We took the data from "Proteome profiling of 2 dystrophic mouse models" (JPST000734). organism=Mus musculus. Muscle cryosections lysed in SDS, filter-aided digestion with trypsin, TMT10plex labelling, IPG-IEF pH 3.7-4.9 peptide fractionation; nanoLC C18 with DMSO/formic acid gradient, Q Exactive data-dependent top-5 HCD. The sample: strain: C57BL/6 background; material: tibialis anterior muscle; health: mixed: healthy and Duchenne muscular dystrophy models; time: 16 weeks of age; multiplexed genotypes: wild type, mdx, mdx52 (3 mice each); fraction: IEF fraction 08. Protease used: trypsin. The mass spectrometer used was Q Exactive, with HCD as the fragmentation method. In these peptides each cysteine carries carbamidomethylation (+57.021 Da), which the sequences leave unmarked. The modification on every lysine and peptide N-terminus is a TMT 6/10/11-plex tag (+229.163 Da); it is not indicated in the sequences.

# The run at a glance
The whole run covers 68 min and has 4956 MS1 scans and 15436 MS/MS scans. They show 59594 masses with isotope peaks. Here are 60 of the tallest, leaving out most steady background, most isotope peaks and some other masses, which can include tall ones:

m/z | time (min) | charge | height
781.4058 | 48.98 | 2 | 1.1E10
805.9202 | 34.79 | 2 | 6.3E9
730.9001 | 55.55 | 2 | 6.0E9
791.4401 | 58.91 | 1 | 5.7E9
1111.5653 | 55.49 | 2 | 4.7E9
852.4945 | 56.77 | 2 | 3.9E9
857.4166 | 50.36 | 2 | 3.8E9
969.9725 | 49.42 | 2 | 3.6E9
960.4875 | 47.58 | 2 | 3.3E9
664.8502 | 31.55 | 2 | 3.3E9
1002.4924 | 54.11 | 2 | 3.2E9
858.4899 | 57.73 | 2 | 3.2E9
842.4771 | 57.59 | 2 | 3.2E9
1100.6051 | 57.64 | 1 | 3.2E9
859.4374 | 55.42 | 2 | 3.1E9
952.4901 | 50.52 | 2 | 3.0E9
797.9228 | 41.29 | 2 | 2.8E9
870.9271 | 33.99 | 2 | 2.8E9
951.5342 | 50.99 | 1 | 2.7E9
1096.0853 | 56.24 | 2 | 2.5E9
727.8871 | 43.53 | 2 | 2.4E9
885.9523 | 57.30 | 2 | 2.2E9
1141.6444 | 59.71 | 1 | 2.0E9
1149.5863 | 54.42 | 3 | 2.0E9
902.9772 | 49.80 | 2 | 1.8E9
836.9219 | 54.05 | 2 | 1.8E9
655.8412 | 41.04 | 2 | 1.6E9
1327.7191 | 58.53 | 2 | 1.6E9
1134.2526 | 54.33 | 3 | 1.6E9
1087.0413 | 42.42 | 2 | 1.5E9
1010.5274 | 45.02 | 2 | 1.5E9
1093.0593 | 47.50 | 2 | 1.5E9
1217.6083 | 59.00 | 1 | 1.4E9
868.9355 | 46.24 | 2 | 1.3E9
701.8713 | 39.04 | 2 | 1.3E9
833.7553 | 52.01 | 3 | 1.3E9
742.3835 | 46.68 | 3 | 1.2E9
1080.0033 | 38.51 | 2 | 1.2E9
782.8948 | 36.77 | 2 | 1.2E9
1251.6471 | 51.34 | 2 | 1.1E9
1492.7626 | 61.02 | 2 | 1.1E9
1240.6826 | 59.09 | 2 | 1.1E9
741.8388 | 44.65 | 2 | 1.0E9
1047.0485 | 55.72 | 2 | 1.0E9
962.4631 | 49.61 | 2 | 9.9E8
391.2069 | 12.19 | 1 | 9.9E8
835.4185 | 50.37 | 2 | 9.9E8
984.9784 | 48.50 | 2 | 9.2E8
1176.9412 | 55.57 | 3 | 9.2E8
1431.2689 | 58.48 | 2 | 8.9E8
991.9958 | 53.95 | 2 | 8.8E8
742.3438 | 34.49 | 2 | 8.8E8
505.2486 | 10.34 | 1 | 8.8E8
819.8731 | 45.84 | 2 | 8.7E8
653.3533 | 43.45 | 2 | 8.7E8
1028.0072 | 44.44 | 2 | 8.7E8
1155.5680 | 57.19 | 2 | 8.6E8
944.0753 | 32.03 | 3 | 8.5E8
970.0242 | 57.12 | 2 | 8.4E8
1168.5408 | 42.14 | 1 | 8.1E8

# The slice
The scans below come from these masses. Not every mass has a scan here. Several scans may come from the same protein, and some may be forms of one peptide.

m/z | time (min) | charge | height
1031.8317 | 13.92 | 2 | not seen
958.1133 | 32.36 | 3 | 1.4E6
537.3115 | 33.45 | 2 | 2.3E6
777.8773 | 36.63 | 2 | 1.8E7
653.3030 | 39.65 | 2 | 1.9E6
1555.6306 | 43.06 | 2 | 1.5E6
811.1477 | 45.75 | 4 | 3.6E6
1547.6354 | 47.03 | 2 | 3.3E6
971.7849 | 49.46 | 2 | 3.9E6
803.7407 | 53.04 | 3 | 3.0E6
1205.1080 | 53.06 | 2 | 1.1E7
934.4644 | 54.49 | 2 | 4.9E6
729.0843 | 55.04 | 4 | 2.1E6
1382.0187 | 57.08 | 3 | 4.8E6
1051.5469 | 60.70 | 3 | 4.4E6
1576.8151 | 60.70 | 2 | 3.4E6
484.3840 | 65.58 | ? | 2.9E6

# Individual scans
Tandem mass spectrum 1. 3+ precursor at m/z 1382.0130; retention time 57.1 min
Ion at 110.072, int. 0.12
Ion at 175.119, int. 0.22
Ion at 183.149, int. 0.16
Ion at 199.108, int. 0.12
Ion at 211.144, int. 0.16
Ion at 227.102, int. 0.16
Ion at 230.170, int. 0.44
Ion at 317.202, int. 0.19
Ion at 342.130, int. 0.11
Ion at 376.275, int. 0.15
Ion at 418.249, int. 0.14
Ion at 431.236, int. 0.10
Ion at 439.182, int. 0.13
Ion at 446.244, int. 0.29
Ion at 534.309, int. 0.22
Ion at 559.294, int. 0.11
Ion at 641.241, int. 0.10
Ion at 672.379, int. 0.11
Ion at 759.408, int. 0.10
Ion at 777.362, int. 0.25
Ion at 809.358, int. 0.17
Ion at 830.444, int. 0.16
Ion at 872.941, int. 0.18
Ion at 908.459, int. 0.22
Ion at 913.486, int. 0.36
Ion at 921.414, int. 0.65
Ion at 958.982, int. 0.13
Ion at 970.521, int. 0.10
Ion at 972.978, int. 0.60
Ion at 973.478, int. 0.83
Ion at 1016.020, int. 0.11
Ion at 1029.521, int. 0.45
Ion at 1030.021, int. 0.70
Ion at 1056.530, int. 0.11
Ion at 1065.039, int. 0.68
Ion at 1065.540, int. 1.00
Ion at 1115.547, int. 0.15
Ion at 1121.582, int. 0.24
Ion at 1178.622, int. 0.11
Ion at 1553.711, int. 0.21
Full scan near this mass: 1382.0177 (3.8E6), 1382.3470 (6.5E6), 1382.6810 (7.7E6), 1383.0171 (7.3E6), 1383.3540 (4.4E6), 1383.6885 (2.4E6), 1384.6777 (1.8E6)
Call: SEAW[+31.9898]ADNRLPLTEAELALIATPPEDSDM[+15.9949]ASLQQQR, 30%
Matched peaks: 175.119 [y1] | 183.149 [int LP-28] | 199.108 [int TP] | 211.144 [int LP] | 227.102 [int PE] | 230.170 [tag ion] | 317.202 [b1] | 342.130 [int PED] | 418.249 [a2] | 431.236 [y3] | 439.182 [int PPED] | 446.244 [b2] | 559.294 [y4] | 641.241 [int PPEDSD] | 672.379 [y5] | 759.408 [y6] | 777.362 [y14-64^2] | 809.358 [y14^2] | 830.444 [y7] | 872.941 [b13^2] | 908.459 [b14^2] | 913.486 [y8-64] | 921.414 [b6] | 972.978 [b15^2] | 973.478 [b15^2+i] | 1029.521 [b16^2] | 1030.021 [b16^2+i] | 1056.530 [b17-17^2] | 1065.039 [b17^2] | 1065.540 [b17^2+i] | 1115.547 [y10-64] | 1121.582 [b18^2] | 1553.711 [y14-64]

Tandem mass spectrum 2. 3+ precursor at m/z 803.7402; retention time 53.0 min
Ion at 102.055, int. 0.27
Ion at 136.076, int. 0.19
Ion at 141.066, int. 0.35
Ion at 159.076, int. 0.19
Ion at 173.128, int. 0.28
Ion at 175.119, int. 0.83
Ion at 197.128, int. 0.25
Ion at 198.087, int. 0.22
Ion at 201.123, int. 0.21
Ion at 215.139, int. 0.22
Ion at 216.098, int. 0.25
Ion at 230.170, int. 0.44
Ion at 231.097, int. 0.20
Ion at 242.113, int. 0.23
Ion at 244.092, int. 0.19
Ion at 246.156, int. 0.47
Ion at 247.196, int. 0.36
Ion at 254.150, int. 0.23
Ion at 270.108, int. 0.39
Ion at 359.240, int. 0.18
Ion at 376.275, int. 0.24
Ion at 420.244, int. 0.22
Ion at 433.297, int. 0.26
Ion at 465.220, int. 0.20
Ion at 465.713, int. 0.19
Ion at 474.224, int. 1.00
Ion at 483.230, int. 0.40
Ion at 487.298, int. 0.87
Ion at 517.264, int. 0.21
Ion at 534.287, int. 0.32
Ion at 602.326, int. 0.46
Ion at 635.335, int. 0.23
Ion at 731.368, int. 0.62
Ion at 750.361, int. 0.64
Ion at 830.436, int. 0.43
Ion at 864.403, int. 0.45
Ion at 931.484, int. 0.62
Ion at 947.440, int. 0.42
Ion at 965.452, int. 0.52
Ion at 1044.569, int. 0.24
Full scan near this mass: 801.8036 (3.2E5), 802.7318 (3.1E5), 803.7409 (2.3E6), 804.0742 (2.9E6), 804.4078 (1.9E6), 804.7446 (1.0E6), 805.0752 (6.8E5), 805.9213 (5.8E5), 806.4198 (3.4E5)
Call: W[+3.9949]NTDNTLGTEITVEDQLAR, 90%
Matched peaks: 102.055 [Imm-E] | 141.066 [int GT-18] | 159.076 [int GT] | 173.128 [int TV-28] | 175.119 [y1] | 197.128 [int TL-18] | 198.087 [int NT-18] | 201.123 [int TV] | 215.139 [int TL] | 216.098 [int NT] | 230.170 [tag ion] | 231.097 [int TE] | 244.092 [int DQ] | 246.156 [y2] | 359.240 [y3] | 420.244 [b1] | 487.298 [y4] | 517.264 [b2-17] | 534.287 [b2] | 602.326 [y5] | 635.335 [b3] | 731.368 [y6] | 750.361 [b4] | 830.436 [y7] | 864.403 [b5] | 931.484 [y8] | 947.440 [b6-18] | 965.452 [b6] | 1044.569 [y9]

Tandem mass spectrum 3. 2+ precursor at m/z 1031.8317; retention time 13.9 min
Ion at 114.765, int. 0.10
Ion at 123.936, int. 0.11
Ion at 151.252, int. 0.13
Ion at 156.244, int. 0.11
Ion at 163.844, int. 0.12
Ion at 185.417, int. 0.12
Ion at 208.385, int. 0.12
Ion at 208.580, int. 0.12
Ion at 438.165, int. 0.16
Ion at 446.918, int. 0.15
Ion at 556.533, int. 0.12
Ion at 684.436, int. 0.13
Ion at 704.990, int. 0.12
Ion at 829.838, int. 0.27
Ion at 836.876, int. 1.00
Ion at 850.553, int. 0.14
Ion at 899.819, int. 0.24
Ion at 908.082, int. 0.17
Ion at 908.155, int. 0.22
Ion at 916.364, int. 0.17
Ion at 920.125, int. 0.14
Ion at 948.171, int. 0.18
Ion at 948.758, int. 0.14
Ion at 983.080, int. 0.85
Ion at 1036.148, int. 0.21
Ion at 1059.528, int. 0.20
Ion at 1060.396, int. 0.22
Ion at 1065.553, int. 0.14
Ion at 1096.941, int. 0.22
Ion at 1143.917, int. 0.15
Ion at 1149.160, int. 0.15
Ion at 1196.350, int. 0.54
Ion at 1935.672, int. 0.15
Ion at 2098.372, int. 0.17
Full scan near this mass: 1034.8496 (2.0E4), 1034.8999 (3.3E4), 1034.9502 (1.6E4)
Call: no confident match

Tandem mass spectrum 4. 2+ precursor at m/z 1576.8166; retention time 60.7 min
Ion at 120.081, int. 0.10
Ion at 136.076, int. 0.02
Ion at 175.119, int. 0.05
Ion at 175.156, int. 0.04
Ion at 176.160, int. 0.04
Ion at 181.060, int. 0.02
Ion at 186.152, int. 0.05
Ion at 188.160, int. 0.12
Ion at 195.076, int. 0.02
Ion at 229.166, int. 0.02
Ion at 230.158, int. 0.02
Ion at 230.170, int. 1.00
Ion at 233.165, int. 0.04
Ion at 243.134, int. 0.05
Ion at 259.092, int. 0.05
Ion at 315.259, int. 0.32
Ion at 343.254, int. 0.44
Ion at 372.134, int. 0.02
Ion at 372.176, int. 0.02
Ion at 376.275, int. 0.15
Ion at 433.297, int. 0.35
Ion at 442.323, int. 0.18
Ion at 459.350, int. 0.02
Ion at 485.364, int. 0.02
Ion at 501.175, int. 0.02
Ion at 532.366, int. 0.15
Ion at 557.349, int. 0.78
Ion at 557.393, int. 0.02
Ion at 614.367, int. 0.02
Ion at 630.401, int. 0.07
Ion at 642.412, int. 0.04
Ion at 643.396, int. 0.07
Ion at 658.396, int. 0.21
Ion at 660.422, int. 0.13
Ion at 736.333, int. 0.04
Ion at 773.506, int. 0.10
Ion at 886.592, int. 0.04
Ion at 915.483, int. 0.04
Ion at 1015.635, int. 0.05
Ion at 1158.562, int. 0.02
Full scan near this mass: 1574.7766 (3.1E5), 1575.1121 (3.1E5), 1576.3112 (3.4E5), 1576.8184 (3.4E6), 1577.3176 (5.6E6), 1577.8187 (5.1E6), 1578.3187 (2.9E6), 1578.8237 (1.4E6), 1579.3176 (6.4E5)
Call: IVDTPCNEM[+15.9949]NTDIFLEEIIQVGK, 99%
Matched peaks: 120.081 [Imm-F] | 230.170 [tag ion] | 243.134 [int LE] | 259.092 [int EE] | 315.259 [a1] | 343.254 [b1] | 372.134 [int PCN] | 372.176 [int LEE] | 376.275 [y1] | 433.297 [y2] | 442.323 [b2] | 501.175 [int PCNE] | 532.366 [y3] | 557.349 [b3] | 630.401 [a4] | 642.412 [y4-18] | 643.396 [y4-17] | 658.396 [b4] | 660.422 [y4] | 773.506 [y5] | 886.592 [y6] | 915.483 [b6] | 1015.635 [y7] | 1158.562 [b8]

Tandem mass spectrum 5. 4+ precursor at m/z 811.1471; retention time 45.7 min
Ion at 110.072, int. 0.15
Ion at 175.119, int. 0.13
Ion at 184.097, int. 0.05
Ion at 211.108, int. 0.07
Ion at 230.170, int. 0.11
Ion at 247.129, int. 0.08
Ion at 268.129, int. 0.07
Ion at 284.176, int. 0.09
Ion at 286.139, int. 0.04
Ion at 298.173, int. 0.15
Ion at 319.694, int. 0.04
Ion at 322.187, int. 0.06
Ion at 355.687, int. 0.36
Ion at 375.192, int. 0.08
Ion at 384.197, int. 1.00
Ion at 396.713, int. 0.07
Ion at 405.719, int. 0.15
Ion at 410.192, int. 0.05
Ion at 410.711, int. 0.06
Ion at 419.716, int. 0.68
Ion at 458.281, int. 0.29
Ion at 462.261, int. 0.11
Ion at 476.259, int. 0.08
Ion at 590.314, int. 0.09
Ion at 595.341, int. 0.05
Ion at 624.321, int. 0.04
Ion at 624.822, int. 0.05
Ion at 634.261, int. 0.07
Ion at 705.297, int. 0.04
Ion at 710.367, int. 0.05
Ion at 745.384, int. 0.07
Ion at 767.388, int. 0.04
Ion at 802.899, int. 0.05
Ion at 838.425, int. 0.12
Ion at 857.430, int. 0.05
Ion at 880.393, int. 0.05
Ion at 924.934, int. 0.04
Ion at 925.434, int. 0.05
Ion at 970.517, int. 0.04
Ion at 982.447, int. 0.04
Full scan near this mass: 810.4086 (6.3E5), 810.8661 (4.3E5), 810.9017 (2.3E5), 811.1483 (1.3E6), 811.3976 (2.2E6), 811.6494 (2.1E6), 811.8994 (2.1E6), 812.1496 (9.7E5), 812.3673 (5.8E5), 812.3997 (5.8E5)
Call: LDHDGAILDVDEDDIEKANAPSCDR, 99%
Matched peaks: 110.072 [Imm-H] | 175.119 [y1] | 230.170 [tag ion] | 298.173 [b3^2] | 355.687 [b4^2] | 375.192 [b5-18^2] | 384.197 [b5^2] | 410.711 [b6-18^2] | 419.716 [b6^2] | 458.281 [b2] | 476.259 [b7^2] | 590.314 [b9^2] | 595.341 [b3] | 624.321 [y9^2] | 624.822 [y9^2+i] | 634.261 [y5] | 705.297 [y6] | 710.367 [b4] | 745.384 [y11^2] | 767.388 [b5] | 802.899 [y12^2] | 838.425 [b6] | 924.934 [y14^2] | 925.434 [y14^2+i] | 982.447 [y15^2]

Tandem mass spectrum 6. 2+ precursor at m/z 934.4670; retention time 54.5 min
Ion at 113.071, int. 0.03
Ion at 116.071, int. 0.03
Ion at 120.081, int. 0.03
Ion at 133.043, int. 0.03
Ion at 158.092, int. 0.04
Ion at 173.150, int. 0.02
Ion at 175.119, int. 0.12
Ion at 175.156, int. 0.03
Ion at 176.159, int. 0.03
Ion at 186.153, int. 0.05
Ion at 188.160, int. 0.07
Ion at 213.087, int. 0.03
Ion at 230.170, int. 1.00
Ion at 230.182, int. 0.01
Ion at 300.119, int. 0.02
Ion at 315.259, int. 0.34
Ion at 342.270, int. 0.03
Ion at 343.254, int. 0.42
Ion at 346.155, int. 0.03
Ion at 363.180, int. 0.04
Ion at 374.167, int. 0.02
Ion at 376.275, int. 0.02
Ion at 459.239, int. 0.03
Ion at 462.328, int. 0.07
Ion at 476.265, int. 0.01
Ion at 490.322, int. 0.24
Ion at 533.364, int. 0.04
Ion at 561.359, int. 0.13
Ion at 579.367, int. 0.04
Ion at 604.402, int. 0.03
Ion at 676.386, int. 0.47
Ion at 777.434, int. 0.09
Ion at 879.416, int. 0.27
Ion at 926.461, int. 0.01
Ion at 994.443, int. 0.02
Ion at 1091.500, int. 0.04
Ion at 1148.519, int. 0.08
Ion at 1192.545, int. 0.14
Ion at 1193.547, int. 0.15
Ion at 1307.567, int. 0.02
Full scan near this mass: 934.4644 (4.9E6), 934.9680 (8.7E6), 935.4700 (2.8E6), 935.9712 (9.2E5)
Call: IFAN[+0.9840]TPDSGCVLGMR, 99%
Matched peaks: 120.081 [Imm-F] | 133.043 [Imm-C(cam)] | 158.092 [y1-17] | 175.119 [y1] | 213.087 [int PD] | 230.170 [tag ion] | 300.119 [int PDS] | 315.259 [a1] | 343.254 [b1] | 346.155 [y3-17] | 363.180 [y3] | 459.239 [y4-17] | 462.328 [a2] | 476.265 [y4] | 490.322 [b2] | 533.364 [a3] | 561.359 [b3] | 676.386 [b4] | 777.434 [b5] | 879.416 [y8] | 994.443 [y9] | 1091.500 [y10] | 1192.545 [y11] | 1193.547 [y11+i] | 1307.567 [y12]

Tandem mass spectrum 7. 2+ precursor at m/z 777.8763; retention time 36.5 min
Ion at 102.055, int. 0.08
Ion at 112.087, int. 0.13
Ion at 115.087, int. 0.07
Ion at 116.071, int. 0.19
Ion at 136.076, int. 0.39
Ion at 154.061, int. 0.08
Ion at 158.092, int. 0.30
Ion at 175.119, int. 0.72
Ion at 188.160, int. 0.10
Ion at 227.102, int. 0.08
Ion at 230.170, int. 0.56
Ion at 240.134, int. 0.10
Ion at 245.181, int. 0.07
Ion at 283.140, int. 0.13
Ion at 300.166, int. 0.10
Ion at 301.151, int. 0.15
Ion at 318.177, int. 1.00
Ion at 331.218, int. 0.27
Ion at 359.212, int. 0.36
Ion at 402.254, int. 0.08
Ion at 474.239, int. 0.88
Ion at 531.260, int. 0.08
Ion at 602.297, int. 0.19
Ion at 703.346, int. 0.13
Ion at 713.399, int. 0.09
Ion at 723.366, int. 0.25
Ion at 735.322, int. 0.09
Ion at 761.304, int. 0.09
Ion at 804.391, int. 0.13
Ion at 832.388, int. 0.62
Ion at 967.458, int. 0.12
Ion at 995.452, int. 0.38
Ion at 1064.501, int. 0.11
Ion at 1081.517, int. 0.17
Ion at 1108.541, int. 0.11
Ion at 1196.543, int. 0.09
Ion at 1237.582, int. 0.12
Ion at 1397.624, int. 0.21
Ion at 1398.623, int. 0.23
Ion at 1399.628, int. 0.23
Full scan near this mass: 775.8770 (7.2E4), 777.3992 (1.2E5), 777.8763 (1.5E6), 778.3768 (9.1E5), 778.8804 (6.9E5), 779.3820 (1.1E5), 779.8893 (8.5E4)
Call: EDQTEYLEE[+14.0157]R, 90%
Matched peaks: 102.055 [Imm-E] | 112.087 [Imm-R-17] | 136.076 [Imm-Y] | 158.092 [y1-17] | 175.119 [y1] | 230.170 [tag ion] | 300.166 [y2-18] | 301.151 [y2-17] | 318.177 [y2] | 331.218 [a1] | 359.212 [b1] | 474.239 [b2] | 602.297 [b3] | 703.346 [b4] | 723.366 [y5] | 804.391 [a5] | 832.388 [b5] | 967.458 [a6] | 995.452 [b6] | 1081.517 [y8] | 1108.541 [b7] | 1196.543 [y9] | 1237.582 [b8]

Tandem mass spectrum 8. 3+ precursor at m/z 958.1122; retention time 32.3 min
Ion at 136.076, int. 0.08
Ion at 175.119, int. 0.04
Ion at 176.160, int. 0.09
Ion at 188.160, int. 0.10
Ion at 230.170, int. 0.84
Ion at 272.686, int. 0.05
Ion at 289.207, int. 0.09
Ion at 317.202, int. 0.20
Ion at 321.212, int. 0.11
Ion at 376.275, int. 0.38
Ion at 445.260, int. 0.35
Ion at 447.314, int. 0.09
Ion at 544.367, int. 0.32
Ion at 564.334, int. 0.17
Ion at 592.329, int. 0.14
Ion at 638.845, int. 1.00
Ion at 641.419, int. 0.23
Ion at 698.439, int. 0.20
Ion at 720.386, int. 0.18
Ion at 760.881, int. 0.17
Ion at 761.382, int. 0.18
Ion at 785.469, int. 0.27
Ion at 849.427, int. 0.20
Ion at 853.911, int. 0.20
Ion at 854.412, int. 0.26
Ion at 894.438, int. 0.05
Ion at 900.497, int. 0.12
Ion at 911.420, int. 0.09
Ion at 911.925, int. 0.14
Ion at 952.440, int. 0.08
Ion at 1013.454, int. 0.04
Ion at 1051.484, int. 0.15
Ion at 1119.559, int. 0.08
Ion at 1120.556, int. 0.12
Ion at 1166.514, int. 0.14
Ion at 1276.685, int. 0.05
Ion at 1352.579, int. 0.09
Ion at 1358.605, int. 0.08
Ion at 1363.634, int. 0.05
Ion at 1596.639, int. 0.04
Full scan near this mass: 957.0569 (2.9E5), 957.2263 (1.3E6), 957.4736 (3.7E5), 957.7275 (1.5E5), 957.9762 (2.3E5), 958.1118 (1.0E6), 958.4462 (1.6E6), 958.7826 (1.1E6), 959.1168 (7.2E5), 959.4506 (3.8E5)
Call: SQFQESDDADEDYGRDSGPPAK, 99%
Matched peaks: 136.076 [Imm-Y] | 230.170 [tag ion] | 272.686 [y3^2] | 289.207 [a1] | 317.202 [b1] | 321.212 [y4^2] | 376.275 [y1] | 445.260 [b2] | 447.314 [y2] | 544.367 [y3] | 564.334 [a3] | 592.329 [b3] | 638.845 [y10^2] | 641.419 [y4] | 698.439 [y5] | 720.386 [b4] | 760.881 [y12^2] | 761.382 [y12^2+i] | 785.469 [y6] | 849.427 [b5] | 853.911 [y14^2] | 854.412 [y14^2+i] | 900.497 [y7] | 911.420 [y15^2] | 911.925 [y15^2+i] | 952.440 [precursor-17^3] | 1051.484 [b7] | 1166.514 [b8] | 1276.685 [y10] | 1352.579 [b10] | 1596.639 [b12]

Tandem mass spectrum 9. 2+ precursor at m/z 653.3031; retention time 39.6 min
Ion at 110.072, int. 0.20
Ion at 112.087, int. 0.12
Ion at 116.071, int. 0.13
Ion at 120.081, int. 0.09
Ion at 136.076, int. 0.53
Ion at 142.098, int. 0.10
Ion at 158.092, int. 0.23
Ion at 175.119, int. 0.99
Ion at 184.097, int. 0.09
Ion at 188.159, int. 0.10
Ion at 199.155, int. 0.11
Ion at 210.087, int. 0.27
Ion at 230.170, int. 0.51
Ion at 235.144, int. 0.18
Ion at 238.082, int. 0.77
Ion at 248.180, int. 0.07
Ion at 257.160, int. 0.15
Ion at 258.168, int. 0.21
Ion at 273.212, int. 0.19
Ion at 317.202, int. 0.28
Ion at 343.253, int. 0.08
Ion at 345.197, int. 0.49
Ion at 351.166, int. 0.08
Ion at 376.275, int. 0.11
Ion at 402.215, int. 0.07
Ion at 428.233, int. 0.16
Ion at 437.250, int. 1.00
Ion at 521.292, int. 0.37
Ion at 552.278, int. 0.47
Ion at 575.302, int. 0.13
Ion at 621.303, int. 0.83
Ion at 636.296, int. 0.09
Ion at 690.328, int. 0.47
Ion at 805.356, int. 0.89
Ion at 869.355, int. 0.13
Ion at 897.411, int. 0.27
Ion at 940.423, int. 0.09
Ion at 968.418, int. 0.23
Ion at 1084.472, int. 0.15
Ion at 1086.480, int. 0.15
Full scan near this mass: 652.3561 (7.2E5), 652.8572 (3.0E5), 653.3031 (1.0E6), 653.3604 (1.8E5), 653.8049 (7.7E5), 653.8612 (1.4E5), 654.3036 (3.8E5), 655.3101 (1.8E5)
Call: DM[+15.9949]FDDYVR, 98%
Matched peaks: 112.087 [Imm-R-17] | 120.081 [Imm-F] | 136.076 [Imm-Y] | 158.092 [y1-17] | 175.119 [y1] | 230.170 [tag ion] | 257.160 [y2-17] | 317.202 [a1] | 345.197 [b1] | 428.233 [b2-64] | 437.250 [y3] | 552.278 [y4] | 575.302 [b3-64] | 621.303 [precursor-64^2] | 690.328 [b4-64] | 805.356 [b5-64] | 869.355 [b5] | 897.411 [y7-64] | 968.418 [b6-64]

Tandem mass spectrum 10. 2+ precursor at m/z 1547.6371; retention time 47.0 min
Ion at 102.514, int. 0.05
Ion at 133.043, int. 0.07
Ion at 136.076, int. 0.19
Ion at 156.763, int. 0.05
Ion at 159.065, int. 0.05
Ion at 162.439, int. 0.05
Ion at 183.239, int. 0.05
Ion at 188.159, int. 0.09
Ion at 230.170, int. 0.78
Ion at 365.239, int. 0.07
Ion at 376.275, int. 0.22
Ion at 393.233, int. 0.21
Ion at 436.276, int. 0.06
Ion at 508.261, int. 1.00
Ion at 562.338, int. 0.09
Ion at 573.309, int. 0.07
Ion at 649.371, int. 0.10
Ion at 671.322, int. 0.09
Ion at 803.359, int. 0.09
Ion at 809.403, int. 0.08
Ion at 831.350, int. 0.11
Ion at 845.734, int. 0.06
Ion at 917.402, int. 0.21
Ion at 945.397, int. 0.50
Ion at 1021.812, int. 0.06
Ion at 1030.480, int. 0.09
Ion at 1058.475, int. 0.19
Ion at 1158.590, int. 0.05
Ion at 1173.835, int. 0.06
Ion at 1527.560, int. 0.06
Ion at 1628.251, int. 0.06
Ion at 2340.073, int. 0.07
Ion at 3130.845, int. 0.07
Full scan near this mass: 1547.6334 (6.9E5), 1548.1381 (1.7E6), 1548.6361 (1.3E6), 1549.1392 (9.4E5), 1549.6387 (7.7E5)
Call: YDYCNIPECEEECMYCSGEK, 99%
Matched peaks: 133.043 [Imm-C(cam)] | 136.076 [Imm-Y] | 230.170 [tag ion] | 365.239 [a1] | 376.275 [y1] | 393.233 [b1] | 508.261 [b2] | 562.338 [y3] | 649.371 [y4] | 671.322 [b3] | 803.359 [a4] | 809.403 [y5] | 831.350 [b4] | 917.402 [a5] | 945.397 [b5] | 1030.480 [a6] | 1058.475 [b6]

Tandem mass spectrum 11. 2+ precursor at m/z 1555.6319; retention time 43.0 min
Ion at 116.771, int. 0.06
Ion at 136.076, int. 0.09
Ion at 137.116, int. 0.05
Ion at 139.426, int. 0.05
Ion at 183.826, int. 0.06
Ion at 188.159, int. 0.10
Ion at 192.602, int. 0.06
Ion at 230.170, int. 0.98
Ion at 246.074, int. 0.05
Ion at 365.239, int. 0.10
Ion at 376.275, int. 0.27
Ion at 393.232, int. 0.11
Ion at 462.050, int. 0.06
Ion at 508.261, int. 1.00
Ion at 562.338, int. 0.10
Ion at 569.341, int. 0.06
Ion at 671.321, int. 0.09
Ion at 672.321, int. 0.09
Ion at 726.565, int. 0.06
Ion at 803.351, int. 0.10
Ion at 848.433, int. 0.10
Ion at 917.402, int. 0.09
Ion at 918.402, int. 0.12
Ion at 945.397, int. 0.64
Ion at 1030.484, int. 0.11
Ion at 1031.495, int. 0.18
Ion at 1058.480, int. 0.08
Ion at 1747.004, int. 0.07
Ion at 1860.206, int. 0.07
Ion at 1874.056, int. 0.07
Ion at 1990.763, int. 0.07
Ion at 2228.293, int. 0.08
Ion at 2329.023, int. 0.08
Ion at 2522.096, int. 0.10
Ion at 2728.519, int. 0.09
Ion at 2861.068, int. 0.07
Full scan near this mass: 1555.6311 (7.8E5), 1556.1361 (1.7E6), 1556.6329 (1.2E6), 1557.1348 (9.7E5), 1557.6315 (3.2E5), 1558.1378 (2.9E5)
Compared with scan 10, the neutral mass is about 15.99 Da heavier. The peaks in common include that scan's b1, b2, b3, b5, b6, y1 and y3.
Call: YDYCNIPECEEECM[+15.9949]YCSGEK, 90%
Matched peaks: 136.076 [Imm-Y] | 230.170 [tag ion] | 365.239 [a1] | 376.275 [y1] | 393.232 [b1] | 508.261 [b2] | 562.338 [y3] | 671.321 [b3] | 917.402 [a5] | 945.397 [b5] | 1030.484 [a6] | 1058.480 [b6]

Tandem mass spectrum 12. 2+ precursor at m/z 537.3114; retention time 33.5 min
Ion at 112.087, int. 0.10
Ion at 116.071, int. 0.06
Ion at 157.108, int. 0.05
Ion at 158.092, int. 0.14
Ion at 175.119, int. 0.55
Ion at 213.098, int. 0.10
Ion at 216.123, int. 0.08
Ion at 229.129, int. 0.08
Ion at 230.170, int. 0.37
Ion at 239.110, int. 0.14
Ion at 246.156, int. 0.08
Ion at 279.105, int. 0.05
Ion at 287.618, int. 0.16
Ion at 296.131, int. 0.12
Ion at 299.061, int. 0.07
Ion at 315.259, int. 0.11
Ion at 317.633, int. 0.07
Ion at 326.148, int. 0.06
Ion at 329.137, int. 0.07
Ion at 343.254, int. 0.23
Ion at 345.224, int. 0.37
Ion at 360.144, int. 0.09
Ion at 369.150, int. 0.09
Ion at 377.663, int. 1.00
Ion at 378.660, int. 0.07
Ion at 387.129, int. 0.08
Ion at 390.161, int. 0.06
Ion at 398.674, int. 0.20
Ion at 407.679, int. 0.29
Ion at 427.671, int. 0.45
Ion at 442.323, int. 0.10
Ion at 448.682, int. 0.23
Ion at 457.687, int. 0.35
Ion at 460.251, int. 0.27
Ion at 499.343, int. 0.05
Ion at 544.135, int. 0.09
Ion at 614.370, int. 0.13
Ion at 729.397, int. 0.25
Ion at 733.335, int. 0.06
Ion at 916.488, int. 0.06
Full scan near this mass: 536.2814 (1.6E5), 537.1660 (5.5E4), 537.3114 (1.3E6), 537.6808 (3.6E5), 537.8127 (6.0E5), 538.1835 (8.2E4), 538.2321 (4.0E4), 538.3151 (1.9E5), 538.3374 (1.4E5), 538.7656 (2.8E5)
Call: LVGN[+0.9840]DVAR, 99%
Matched peaks: 112.087 [Imm-R-17] | 157.108 [y1-18] | 158.092 [y1-17] | 175.119 [y1] | 229.129 [y2-17] | 230.170 [tag ion] | 246.156 [y2] | 315.259 [a1] | 343.254 [b1] | 345.224 [y3] | 442.323 [b2] | 460.251 [y4] | 499.343 [b3] | 614.370 [b4] | 729.397 [b5]

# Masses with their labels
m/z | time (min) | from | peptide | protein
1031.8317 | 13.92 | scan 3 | unknown | -
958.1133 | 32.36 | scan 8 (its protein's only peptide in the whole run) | SQFQESDDADEDYGRDSGPPAK | Nucks1 (rests on one peptide)
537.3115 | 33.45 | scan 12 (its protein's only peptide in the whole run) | LVGN[+0.9840]DVAR | Lpl (rests on one peptide)
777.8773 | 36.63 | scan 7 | EDQTEYLEE[+14.0157]R | Hsp90ab1 (or a close relative)
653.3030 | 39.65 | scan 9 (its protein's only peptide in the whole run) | DM[+15.9949]FDDYVR | Mlxipl (rests on one peptide)
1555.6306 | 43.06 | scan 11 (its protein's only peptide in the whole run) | YDYCNIPECEEECM[+15.9949]YCSGEK | Plg (rests on one peptide)
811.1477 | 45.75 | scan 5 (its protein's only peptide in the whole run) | LDHDGAILDVDEDDIEKANAPSCDR | Myo18a (rests on one peptide)
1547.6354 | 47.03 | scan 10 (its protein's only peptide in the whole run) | YDYCNIPECEEECMYCSGEK | Plg (rests on one peptide)
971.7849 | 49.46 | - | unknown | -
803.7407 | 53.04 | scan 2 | W[+3.9949]NTDNTLGTEITVEDQLAR | Vdac1
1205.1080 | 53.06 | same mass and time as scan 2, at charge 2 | W[+3.9949]NTDNTLGTEITVEDQLAR | Vdac1
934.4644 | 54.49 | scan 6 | IFAN[+0.9840]TPDSGCVLGMR | Pfkm
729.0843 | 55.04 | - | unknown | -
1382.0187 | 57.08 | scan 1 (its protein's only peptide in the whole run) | SEAW[+31.9898]ADNRLPLTEAELALIATPPEDSDM[+15.9949]ASLQQQR (only a guess) | Plin3, if the peptide is right (rests on one peptide)
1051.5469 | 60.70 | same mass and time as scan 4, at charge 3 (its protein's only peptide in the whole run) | IVDTPCNEM[+15.9949]NTDIFLEEIIQVGK | Npepl1 (rests on one peptide)
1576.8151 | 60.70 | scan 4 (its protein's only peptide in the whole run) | IVDTPCNEM[+15.9949]NTDIFLEEIIQVGK | Npepl1 (rests on one peptide)
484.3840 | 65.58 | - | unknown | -